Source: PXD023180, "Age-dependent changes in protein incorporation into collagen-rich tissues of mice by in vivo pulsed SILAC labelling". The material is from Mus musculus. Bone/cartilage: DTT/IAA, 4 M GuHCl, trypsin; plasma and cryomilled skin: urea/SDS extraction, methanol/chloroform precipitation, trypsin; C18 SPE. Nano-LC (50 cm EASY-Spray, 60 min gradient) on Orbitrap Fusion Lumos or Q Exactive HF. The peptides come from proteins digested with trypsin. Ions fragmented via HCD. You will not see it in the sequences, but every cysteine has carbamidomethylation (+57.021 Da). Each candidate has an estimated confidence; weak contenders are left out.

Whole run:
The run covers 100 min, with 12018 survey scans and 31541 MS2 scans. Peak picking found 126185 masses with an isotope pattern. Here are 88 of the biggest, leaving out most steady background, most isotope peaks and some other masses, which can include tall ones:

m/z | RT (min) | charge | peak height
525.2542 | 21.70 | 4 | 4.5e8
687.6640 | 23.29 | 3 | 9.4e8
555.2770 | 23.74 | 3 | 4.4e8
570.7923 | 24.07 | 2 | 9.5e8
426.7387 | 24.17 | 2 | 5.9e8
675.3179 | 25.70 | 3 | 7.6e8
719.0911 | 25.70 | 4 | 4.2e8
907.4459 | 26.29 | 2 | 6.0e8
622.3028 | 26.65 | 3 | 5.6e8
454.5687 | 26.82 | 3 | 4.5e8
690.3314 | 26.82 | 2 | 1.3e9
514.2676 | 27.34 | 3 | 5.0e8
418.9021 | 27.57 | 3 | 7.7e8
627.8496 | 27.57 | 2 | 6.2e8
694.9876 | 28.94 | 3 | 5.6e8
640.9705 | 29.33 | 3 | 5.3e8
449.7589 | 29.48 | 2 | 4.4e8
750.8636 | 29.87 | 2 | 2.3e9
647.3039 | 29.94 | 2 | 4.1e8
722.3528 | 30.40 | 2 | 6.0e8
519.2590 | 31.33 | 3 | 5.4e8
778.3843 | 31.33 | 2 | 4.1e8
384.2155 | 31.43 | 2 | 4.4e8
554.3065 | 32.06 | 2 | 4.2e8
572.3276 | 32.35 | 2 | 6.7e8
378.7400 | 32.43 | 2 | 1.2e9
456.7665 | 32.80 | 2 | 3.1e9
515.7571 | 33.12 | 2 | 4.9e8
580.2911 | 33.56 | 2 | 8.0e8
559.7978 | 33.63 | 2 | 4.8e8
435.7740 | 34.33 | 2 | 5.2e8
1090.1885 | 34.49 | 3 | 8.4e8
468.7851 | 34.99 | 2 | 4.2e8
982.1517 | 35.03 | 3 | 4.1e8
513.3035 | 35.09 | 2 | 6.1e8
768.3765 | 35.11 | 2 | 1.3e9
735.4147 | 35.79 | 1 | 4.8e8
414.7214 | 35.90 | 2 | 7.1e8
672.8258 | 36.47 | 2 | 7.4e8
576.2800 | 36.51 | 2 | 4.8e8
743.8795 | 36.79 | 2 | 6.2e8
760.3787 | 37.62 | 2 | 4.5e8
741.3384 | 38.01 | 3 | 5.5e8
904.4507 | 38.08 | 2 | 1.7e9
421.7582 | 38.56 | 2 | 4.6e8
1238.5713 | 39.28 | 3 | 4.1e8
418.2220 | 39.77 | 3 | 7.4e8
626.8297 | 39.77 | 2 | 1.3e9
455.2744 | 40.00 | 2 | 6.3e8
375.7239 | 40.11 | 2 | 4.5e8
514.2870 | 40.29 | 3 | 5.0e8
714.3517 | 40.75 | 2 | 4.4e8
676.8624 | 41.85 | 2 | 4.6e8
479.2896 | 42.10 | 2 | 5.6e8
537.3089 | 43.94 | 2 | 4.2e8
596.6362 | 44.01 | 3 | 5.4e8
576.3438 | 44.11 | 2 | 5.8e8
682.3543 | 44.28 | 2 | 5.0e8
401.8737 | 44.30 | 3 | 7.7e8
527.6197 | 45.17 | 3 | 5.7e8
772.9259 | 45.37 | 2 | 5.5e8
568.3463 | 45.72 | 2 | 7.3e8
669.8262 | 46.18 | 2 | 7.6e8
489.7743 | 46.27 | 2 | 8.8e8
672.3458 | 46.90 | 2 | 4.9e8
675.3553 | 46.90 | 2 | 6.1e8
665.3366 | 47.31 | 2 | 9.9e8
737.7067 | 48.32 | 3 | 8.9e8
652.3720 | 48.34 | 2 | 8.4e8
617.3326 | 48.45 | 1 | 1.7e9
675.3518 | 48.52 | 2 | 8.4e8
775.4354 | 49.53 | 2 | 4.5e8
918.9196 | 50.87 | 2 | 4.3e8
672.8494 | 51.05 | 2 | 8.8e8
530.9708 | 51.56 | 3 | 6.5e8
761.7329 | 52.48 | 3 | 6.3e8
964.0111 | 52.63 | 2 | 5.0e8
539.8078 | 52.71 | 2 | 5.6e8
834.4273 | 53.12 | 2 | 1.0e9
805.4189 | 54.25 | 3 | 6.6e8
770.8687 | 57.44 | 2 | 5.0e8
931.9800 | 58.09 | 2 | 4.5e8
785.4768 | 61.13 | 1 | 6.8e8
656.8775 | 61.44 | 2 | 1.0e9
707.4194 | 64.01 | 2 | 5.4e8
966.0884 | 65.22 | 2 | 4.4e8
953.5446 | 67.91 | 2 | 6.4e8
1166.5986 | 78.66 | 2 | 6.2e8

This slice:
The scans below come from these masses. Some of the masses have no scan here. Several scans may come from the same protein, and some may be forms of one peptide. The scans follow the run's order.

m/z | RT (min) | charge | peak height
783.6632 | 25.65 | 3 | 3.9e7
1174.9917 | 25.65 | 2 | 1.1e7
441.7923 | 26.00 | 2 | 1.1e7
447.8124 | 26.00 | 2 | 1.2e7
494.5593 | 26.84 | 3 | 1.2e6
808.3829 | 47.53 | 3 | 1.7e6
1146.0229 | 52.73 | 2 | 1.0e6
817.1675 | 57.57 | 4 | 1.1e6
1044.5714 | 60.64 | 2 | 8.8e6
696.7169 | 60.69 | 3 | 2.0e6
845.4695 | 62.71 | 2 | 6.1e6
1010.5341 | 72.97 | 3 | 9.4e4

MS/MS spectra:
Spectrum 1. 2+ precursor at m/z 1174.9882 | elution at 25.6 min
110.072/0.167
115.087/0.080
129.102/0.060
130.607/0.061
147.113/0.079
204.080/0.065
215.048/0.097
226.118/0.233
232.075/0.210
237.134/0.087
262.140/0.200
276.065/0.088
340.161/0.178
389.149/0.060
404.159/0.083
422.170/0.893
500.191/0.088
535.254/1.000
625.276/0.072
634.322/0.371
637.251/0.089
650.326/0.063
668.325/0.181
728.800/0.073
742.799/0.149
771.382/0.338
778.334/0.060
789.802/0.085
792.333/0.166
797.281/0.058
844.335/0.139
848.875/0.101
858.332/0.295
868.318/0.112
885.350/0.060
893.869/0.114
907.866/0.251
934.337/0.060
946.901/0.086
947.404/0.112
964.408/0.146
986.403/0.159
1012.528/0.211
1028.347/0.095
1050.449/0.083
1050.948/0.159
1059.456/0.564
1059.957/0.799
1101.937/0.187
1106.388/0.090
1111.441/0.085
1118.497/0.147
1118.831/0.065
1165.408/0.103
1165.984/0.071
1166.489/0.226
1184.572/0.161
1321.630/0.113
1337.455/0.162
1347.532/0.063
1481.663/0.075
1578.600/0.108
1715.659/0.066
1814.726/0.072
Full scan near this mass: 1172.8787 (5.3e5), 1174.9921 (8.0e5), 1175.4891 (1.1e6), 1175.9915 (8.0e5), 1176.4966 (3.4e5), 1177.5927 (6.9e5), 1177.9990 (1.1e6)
Fragment assignments:
  147.113 y1
  262.140 y2
  422.170 y3
  535.254 y4
  634.322 y5
  771.382 y6
  1012.528 y8
  1184.572 y10
  1321.630 y11
  1481.663 y12
  946.901 y15^2
  1059.456 y17^2
  232.075 b2
  868.318 b7
  1028.347 b8
  1165.408 b9
  1337.455 b11
  1578.600 b13
  789.802 b13^2
  1715.659 b14
  858.332 b14^2
  1814.726 b15
  907.866 b15^2
  964.408 b16^2
  1101.937 b18^2
  129.102 y1-18
  404.159 y3-18
  1050.449 y17-18^2
  1050.948 y17-17^2
  204.080 a2
  1165.984 precursor-18^2
  226.118 PQ internal
  237.134 HV internal
  276.065 CD internal
  340.161 PQN internal
  389.149 ICD internal
  500.191 CPQN internal
  637.251 PQNCH internal
  797.281 PQNCHC internal
  110.072 immonium H
  947.404 y15^2 isotope
  1059.957 y17^2 isotope
Proposed peptide: ACPQNCHCHGDLQHVICDK
Est. probability: 0.99
Source protein: Chondroadherin (Chad, O55226)

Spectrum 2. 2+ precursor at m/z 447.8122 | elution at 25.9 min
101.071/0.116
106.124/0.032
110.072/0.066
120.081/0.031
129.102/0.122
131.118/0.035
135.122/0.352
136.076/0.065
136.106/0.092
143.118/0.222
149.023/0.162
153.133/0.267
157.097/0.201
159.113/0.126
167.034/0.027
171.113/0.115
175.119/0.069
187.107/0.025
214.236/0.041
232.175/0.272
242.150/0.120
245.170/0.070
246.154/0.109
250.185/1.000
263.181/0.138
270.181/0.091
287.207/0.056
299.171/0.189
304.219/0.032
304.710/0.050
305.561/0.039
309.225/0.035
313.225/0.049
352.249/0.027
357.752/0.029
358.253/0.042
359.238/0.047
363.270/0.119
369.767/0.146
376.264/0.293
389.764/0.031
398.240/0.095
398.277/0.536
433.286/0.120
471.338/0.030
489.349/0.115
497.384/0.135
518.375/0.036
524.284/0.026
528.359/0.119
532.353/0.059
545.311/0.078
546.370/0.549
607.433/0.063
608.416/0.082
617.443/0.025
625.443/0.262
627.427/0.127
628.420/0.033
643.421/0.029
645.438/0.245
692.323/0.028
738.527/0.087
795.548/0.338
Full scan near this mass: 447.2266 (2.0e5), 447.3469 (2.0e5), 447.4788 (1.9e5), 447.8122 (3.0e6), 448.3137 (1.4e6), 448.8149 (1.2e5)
Fragment assignments:
  153.133 y1
  250.185 y2
  363.270 y3
  497.384 y4
  625.443 y5
  313.225 y5^2
  738.527 y6
  369.767 y6^2
  795.548 y7
  398.277 y7^2
  157.097 b2
  270.181 b3
  398.240 b4
  532.353 b5
  645.438 b6
  135.122 y1-18
  136.106 y1-17
  232.175 y2-18
  608.416 y5-17
  304.710 y5-17^2
  389.764 y7-17^2
  627.427 b6-18
  129.102 a2
  617.443 a6
  143.118 GL-28 internal
  171.113 GL internal
  242.150 LQ internal
  263.181 QK[Label:13C(6)] internal
  299.171 GLQ internal
  376.264 LQK[Label:13C(6)] internal
  433.286 GLQK[Label:13C(6)] internal
  489.349 LQK[Label:13C(6)]I internal
  101.071 immonium Q
  628.420 b6-18 isotope
Proposed peptide: VGLQK[Label:13C(6)]IPK[Label:13C(6)]
Est. probability: 0.99
Source protein: Chondroadherin (Chad, O55226)

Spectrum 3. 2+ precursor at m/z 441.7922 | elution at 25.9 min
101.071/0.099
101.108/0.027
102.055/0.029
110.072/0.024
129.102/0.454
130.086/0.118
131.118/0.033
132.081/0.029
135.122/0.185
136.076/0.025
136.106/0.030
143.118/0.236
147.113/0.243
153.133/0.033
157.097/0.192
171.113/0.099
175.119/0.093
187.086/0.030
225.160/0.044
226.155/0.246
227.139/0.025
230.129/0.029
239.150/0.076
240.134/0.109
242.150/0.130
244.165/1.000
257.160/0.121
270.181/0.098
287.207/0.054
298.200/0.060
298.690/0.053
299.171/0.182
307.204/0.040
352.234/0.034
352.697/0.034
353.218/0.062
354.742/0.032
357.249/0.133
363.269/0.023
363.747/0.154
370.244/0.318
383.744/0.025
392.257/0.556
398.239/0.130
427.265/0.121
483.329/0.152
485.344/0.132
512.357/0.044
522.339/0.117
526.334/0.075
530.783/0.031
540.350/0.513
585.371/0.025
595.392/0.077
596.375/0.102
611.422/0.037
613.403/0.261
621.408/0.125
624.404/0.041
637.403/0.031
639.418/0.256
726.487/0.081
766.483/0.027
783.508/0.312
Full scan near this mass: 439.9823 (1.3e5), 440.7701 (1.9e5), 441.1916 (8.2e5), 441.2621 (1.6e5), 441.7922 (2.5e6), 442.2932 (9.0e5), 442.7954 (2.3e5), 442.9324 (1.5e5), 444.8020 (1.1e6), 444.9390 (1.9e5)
Compared with scan 2, the neutral mass is about 12.04 Da lighter. The peaks in common include scan 2's b2, b3 and b4. Shifted by that mass, divided by the ion's charge: that scan's y4 to 485.344, y5 to 613.403, y5^2 to 307.204, y6 to 726.487, y6^2 to 363.747.
Fragment assignments:
  147.113 y1
  244.165 y2
  357.249 y3
  485.344 y4
  613.403 y5
  307.204 y5^2
  726.487 y6
  363.747 y6^2
  783.508 y7
  392.257 y7^2
  157.097 b2
  270.181 b3
  398.239 b4
  526.334 b5
  639.418 b6
  130.086 y1-17
  226.155 y2-18
  227.139 y2-17
  596.375 y5-17
  298.690 y5-17^2
  766.483 y7-17
  383.744 y7-17^2
  621.408 b6-18
  129.102 a2
  370.244 a4
  611.422 a6
  143.118 GL-28 internal
  171.113 GL internal
  242.150 LQ internal
  257.160 QK internal
  299.171 GLQ internal
  427.265 GLQK internal
  483.329 LQKI internal
  101.071 immonium Q
  101.108 immonium K
Proposed peptide: VGLQKIPK
Est. probability: 0.99
Source protein: Chondroadherin (Chad, O55226)

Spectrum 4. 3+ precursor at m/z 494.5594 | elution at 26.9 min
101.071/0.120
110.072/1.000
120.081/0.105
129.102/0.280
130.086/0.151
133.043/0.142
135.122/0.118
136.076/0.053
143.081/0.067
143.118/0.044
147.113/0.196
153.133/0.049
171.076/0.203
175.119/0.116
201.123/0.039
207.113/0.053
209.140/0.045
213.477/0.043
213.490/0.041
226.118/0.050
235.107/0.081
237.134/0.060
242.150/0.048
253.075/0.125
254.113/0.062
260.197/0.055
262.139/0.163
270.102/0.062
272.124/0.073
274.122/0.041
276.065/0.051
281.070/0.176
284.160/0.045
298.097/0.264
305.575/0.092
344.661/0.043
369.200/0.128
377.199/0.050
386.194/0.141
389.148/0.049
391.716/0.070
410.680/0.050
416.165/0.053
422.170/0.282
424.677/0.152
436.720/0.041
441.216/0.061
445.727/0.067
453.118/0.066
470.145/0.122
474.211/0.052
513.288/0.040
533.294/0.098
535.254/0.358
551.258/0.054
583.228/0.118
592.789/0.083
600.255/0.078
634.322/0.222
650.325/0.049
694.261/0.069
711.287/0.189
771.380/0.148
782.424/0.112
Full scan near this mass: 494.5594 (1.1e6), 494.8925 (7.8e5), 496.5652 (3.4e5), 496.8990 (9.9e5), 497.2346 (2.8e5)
Compared with scan 1, the neutral mass is about 867.31 Da lighter. Recurring here: scan 1's y1, y2, y3, y4, y5 and y6. Moved by the same mass, divided by the ion's charge: that scan's b9 to 298.097 (b2 here), b11 to 470.145 (b4 here), b13 to 711.287 (b6 here), b14^2 to 424.677 (b7^2 here), b15^2 to 474.211 (b8^2 here).
Fragment assignments:
  147.113 y1
  262.139 y2
  422.170 y3
  535.254 y4
  634.322 y5
  771.380 y6
  386.194 y6^2
  592.789 y10^2
  298.097 b2
  470.145 b4
  583.228 b5
  711.287 b6
  424.677 b7^2
  474.211 b8^2
  129.102 y1-18
  130.086 y1-17
  441.216 y7-18^2
  694.261 b6-17
  416.165 b7-17^2
  133.043 a1
  270.102 a2
  209.140 HV-28 internal
  237.134 HV internal
  242.150 LQ internal
  274.122 IC internal
  276.065 CD internal
  389.148 ICD internal
  101.071 immonium Q
  110.072 immonium H
Proposed peptide: CHGDLQHVICDK
Est. probability: 0.99
Source protein: Chondroadherin (Chad, O55226)

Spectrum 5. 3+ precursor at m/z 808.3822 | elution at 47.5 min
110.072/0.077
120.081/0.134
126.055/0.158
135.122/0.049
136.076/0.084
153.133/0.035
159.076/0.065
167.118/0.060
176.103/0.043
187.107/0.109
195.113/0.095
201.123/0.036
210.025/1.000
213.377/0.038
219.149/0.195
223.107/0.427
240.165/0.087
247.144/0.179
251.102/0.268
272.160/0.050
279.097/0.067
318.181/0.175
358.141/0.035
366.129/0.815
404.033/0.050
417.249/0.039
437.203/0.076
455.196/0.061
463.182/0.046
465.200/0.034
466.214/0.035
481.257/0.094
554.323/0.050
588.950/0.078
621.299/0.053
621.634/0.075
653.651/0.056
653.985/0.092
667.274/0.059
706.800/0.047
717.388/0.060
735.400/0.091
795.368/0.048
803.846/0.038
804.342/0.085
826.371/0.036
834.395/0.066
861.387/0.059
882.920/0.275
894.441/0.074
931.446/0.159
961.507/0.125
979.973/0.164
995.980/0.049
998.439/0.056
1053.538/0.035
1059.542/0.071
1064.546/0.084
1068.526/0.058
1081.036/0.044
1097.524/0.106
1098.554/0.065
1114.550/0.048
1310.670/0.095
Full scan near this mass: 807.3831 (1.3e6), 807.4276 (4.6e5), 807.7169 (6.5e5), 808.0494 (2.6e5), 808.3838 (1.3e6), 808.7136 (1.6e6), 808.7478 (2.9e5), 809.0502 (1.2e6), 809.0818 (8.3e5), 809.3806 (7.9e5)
Fragment assignments:
  153.133 y1
  240.165 y2
  554.323 y5
  717.388 y6
  961.507 y8
  481.257 y8^2
  834.395 y14^2
  882.920 y15^2
  931.446 y16^2
  979.973 y17^2
  251.102 b2
  366.129 b3
  465.200 b4
  135.122 y1-18
  223.107 a2
  437.203 a4
  167.118 PP-28 internal
  195.113 PP internal
  201.123 IS internal
  279.097 YD internal
  358.141 PME internal
  455.196 PPME internal
  667.274 PPMEPD internal
  110.072 immonium H
  120.081 immonium F
  136.076 immonium Y
Proposed peptide: SYDVPPPPMEPDHPFYSNISK[Label:13C(6)]
Est. probability: 0.99
Source protein: Phosphoglycerate mutase 1 (Pgam1, Q9DBJ1)

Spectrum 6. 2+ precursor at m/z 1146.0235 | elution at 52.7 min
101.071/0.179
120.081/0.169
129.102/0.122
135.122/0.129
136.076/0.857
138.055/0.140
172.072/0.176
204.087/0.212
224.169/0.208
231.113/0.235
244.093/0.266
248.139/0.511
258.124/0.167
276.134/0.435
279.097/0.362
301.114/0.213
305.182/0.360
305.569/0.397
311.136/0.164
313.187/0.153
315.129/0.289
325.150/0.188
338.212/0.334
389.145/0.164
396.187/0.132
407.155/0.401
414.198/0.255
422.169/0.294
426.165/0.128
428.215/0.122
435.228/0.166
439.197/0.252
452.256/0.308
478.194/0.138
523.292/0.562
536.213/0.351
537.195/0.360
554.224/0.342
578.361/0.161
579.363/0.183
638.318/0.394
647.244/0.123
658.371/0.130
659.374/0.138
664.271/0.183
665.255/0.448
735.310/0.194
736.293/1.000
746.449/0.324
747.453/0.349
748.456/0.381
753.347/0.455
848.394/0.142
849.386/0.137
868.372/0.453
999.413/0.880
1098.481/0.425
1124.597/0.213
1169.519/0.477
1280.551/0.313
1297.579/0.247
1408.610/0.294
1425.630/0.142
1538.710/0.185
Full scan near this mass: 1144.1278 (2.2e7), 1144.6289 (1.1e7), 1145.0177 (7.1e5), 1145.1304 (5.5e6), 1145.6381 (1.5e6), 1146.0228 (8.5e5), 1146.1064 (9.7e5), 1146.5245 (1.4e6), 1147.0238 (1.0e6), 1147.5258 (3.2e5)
Fragment assignments:
  224.169 y2
  338.212 y3
  452.256 y4
  523.292 y5
  638.318 y6
  868.372 y8
  999.413 y9
  1098.481 y10
  1169.519 y11
  1297.579 y12
  1425.630 y13
  276.134 b2
  439.197 b3
  554.224 b4
  135.122 y1-18
  435.228 y4-17
  1280.551 y12-17
  1408.610 y13-17
  258.124 b2-18
  422.169 b3-17
  536.213 b4-18
  537.195 b4-17
  664.271 b5-18
  665.255 b5-17
  735.310 b6-18
  736.293 b6-17
  848.394 b7-18
  101.071 a1
  248.139 a2
  231.113 VM internal
  244.093 DQ internal
  279.097 YD internal
  301.114 DAN internal
  311.136 FY internal
  313.187 QAL internal
  315.129 DQA internal
  407.155 YDQ internal
  426.165 FYD internal
  428.215 DQAL internal
  478.194 YDQA internal
  120.081 immonium F
  136.076 immonium Y
  849.386 b7-18 isotope
Proposed peptide: QFYDQALQQAVMDDDANNAK[Label:13C(6)]
Est. probability: 0.99
Source protein: CD81 antigen (Cd81, P35762)

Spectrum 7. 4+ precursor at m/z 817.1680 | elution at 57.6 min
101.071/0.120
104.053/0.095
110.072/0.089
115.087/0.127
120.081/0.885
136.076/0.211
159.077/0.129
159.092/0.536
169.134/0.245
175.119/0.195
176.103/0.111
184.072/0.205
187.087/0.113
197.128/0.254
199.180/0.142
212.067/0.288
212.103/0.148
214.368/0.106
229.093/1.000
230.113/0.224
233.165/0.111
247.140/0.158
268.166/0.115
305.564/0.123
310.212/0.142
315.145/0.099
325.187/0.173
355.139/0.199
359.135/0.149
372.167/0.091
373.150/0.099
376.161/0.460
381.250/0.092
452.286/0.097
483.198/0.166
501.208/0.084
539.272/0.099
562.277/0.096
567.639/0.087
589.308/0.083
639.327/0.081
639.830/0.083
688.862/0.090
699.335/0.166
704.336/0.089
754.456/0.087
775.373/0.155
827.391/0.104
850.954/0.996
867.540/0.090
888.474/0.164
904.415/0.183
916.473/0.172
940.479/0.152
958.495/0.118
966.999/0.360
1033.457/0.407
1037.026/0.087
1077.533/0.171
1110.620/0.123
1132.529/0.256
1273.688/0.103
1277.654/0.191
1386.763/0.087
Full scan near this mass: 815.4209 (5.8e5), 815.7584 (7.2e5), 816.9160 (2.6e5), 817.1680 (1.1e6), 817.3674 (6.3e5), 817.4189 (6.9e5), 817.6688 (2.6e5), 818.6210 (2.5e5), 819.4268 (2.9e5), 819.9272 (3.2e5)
Fragment assignments:
  175.119 y1
  562.277 y4
  699.335 y5
  827.391 y6
  940.479 y7
  1077.533 y8
  539.272 y8^2
  1277.654 y10
  639.327 y10^2
  688.862 y11^2
  850.954 y14^2
  567.639 y14^3
  916.473 y15^2
  966.999 y16^2
  229.093 b2
  376.161 b3
  212.067 b2-17
  359.135 b3-17
  169.134 PV-28 internal
  197.128 PV internal
  212.103 PN internal
  310.212 PVL internal
  325.187 PNL internal
  381.250 PVLA internal
  452.286 PVLAA internal
  101.071 immonium Q
  104.053 immonium M
  110.072 immonium H
  120.081 immonium F
  639.830 y10^2 isotope
Proposed peptide: NNFPVLAAN[Deamidated]SFRTMPNLVSLHLQHCNIR picked at isotope +1
Est. probability: 0.85
Could also be: NNFPVLAANSFRTMPNLVSLHLQHCNIR picked at isotope +2, 0.05
The 1 Da shift has two readings: isotope or deamidation.
Source protein: Chondroadherin (Chad, O55226)

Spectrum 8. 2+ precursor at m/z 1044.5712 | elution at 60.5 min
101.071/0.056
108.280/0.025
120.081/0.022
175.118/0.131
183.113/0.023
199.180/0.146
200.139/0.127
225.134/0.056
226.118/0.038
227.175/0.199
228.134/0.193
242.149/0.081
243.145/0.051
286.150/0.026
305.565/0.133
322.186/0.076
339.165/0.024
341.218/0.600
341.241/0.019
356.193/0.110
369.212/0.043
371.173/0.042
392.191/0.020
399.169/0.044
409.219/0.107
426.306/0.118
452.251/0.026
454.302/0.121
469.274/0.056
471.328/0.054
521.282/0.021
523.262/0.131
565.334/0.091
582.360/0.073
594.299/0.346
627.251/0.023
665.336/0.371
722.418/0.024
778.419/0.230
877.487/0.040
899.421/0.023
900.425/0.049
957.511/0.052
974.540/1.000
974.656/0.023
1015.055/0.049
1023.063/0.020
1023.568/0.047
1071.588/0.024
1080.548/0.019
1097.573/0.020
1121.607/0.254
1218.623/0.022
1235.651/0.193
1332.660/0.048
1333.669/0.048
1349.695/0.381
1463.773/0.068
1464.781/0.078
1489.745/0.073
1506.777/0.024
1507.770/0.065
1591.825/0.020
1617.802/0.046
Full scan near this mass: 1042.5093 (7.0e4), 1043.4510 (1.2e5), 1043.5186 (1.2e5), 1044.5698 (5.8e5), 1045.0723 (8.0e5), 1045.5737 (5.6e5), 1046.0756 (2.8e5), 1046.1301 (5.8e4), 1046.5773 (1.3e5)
Fragment assignments:
  175.118 y1
  322.186 y2
  409.219 y3
  523.262 y4
  594.299 y5
  665.336 y6
  778.419 y7
  877.487 y8
  974.540 y9
  1121.607 y10
  1235.651 y11
  1506.777 y13
  227.175 b2
  341.218 b3
  454.302 b4
  582.360 b5
  957.511 b17^2
  392.191 y3-17
  1218.623 y11-17
  1332.660 y12-18
  1489.745 y13-17
  1617.802 y14-17
  565.334 b5-17
  1097.573 b9-17
  199.180 a2
  426.306 a4
  200.139 LN-28 internal
  228.134 LN internal
  242.149 LQ internal
  356.193 NLQ internal
  469.274 LNLQ internal
  101.071 immonium Q
  120.081 immonium F
  1333.669 y12-18 isotope
Proposed peptide: LLNLQRN[Deamidated]NFPVLAANSFR
Est. probability: 0.85
Source protein: Chondroadherin (Chad, O55226)

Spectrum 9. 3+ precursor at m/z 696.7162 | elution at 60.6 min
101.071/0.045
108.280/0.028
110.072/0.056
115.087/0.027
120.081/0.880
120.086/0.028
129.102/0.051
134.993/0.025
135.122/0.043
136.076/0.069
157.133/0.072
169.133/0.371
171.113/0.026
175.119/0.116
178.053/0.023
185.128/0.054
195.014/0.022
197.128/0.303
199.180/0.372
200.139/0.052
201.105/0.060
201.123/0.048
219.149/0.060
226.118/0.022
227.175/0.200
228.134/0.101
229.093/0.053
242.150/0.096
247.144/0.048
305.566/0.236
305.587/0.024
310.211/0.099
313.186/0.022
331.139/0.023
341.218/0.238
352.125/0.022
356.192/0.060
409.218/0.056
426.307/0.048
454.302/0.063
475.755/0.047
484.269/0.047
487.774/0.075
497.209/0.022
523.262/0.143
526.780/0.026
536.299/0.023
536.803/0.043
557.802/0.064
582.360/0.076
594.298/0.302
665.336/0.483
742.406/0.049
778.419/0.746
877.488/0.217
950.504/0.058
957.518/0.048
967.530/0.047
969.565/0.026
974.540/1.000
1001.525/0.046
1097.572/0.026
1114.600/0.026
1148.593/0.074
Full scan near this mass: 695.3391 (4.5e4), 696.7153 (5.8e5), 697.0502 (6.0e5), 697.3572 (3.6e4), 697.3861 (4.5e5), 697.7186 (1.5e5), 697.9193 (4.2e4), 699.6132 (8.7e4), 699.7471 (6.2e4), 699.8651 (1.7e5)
The same neutral mass as scan 8, in a different charge state and at about the same time. The peaks in common include that scan's y1, y3, y4, y5, y6, y7, y8 and y9.
Fragment assignments:
  175.119 y1
  409.218 y3
  523.262 y4
  594.298 y5
  665.336 y6
  778.419 y7
  877.488 y8
  974.540 y9
  487.774 y9^2
  227.175 b2
  341.218 b3
  454.302 b4
  582.360 b5
  967.530 b8
  484.269 b8^2
  1114.600 b9
  557.802 b9^2
  957.518 b17^2
  950.504 b8-17
  475.755 b8-17^2
  1097.572 b9-17
  199.180 a2
  426.307 a4
  157.133 LA-28 internal
  169.133 PV-28 internal
  185.128 LA internal
  197.128 PV internal
  200.139 LN-28 internal
  228.134 LN internal
  242.150 LQ internal
  310.211 PVL internal
  356.192 NLQ internal
  101.071 immonium Q
  120.081 immonium F
Proposed peptide: LLNLQRN[Deamidated]NFPVLAANSFR
Est. probability: 0.50
Could also be: LLNLQRNN[Deamidated]FPVLAANSFR, 0.25; LLNLQ[Deamidated]RNNFPVLAANSFR, 0.10
Source protein: Chondroadherin (Chad, O55226)

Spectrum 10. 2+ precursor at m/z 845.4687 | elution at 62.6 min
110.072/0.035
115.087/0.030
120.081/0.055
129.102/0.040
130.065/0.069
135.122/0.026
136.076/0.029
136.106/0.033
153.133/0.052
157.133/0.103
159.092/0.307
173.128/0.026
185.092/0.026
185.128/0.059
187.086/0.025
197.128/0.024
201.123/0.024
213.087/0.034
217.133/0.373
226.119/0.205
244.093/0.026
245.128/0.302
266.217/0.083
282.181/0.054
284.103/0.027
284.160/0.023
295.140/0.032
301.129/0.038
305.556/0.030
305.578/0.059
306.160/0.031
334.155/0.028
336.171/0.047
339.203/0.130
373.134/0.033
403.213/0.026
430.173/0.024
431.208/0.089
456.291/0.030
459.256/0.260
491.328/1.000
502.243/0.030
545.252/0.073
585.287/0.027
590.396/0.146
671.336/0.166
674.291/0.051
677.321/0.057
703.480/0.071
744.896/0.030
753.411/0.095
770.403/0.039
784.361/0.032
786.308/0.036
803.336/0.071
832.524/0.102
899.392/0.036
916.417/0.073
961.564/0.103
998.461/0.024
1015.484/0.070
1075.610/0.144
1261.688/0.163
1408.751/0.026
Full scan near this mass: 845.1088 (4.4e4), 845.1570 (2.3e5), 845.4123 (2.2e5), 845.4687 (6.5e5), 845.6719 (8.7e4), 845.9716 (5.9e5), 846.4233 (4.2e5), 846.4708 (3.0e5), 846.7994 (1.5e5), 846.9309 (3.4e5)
Fragment assignments:
  153.133 y1
  266.217 y2
  491.328 y4
  590.396 y5
  703.480 y6
  832.524 y7
  961.564 y8
  1075.610 y9
  1261.688 y10
  1408.751 y11
  753.411 y12^2
  185.128 b2
  282.181 b3
  135.122 y1-18
  136.106 y1-17
  744.896 y12-17^2
  157.133 a2
  197.128 VP internal
  217.133 PF-28 internal
  226.119 PQ internal
  244.093 NE internal
  245.128 PF internal
  301.129 WN internal
  306.160 FW-28 internal
  334.155 FW internal
  339.203 PQI internal
  373.134 NEE internal
  430.173 WNE internal
  431.208 PFW internal
  545.252 PFWN internal
  674.291 PFWNE internal
  803.336 PFWNEE internal
  120.081 immonium F
  159.092 immonium W
Proposed peptide: ALPFWNEEIVPQIK[Label:13C(6)]
Est. probability: 0.99
Source protein: Phosphoglycerate mutase 1 (Pgam1, Q9DBJ1)

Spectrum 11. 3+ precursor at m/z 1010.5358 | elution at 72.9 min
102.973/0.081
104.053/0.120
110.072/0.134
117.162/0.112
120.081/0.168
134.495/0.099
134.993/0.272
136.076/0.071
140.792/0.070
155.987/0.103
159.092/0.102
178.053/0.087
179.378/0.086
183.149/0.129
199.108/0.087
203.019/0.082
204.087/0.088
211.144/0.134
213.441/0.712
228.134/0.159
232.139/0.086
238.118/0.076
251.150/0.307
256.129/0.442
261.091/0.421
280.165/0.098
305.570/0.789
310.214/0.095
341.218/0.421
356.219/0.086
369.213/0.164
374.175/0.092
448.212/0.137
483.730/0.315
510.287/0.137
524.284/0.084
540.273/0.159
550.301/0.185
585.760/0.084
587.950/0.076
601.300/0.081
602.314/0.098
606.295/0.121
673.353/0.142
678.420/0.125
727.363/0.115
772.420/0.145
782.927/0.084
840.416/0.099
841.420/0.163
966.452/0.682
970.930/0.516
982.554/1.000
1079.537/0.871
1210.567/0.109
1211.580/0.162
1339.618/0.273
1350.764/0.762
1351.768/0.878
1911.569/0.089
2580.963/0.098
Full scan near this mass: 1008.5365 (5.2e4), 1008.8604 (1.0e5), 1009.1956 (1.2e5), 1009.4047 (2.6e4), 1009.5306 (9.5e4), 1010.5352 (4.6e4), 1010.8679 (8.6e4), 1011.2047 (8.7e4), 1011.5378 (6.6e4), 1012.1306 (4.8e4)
Fragment assignments:
  510.287 y4
  673.353 y5
  772.420 y6
  982.554 y8
  1350.764 y12
  251.150 b2
  550.301 b5
  448.212 b8^2
  966.452 b9
  483.730 b9^2
  1079.537 b10
  540.273 b10^2
  1210.567 b11
  1339.618 b12
  840.416 b15^2
  183.149 LP-28 internal
  199.108 PT internal
  211.144 LP internal
  228.134 LN internal
  238.118 PTG-18 internal
  256.129 PTG internal
  261.091 ME internal
  310.214 PIV internal
  341.218 LNL internal
  369.213 LPTG internal
  374.175 IME internal
  602.314 PIVYE internal
  104.053 immonium M
  110.072 immonium H
  136.076 immonium Y
  1211.580 b11 isotope
  1351.768 y12 isotope
Proposed peptide: HLEGLSEEAIMELNLPTGIPIVYELDK[Label:13C(6)]
Est. probability: 0.90
Source protein: Phosphoglycerate mutase 1 (Pgam1, Q9DBJ1)

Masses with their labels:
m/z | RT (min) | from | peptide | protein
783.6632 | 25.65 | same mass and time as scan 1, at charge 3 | ACPQNCHCHGDLQHVICDK | Chad
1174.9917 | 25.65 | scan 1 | ACPQNCHCHGDLQHVICDK | Chad
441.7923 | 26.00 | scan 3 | VGLQKIPK | Chad
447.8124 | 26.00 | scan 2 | VGLQK[Label:13C(6)]IPK[Label:13C(6)] | Chad
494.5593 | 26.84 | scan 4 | CHGDLQHVICDK | Chad
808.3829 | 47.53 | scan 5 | SYDVPPPPMEPDHPFYSNISK[Label:13C(6)] | Pgam1
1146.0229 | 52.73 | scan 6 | QFYDQALQQAVMDDDANNAK[Label:13C(6)] | Cd81
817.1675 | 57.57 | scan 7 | NNFPVLAAN[Deamidated]SFRTMPNLVSLHLQHCNIR picked at isotope +1 | Chad
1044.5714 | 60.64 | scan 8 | LLNLQRN[Deamidated]NFPVLAANSFR | Chad
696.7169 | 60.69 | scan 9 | LLNLQRN[Deamidated]NFPVLAANSFR (uncertain) | Chad
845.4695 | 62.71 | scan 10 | ALPFWNEEIVPQIK[Label:13C(6)] | Pgam1
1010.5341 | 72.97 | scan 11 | HLEGLSEEAIMELNLPTGIPIVYELDK[Label:13C(6)] | Pgam1

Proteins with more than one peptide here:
- Scans 1, 2, 3, 4, 7, 8 and 9: 5 peptides of Chondroadherin (Chad, O55226). These scans cover residues 21-47 and 54-87 of its 358 residues.
- Scans 5, 10 and 11: 3 peptides of Phosphoglycerate mutase 1 (Pgam1, Q9DBJ1). These scans cover residues 118-138, 163-176 and 196-222 of its 254 residues.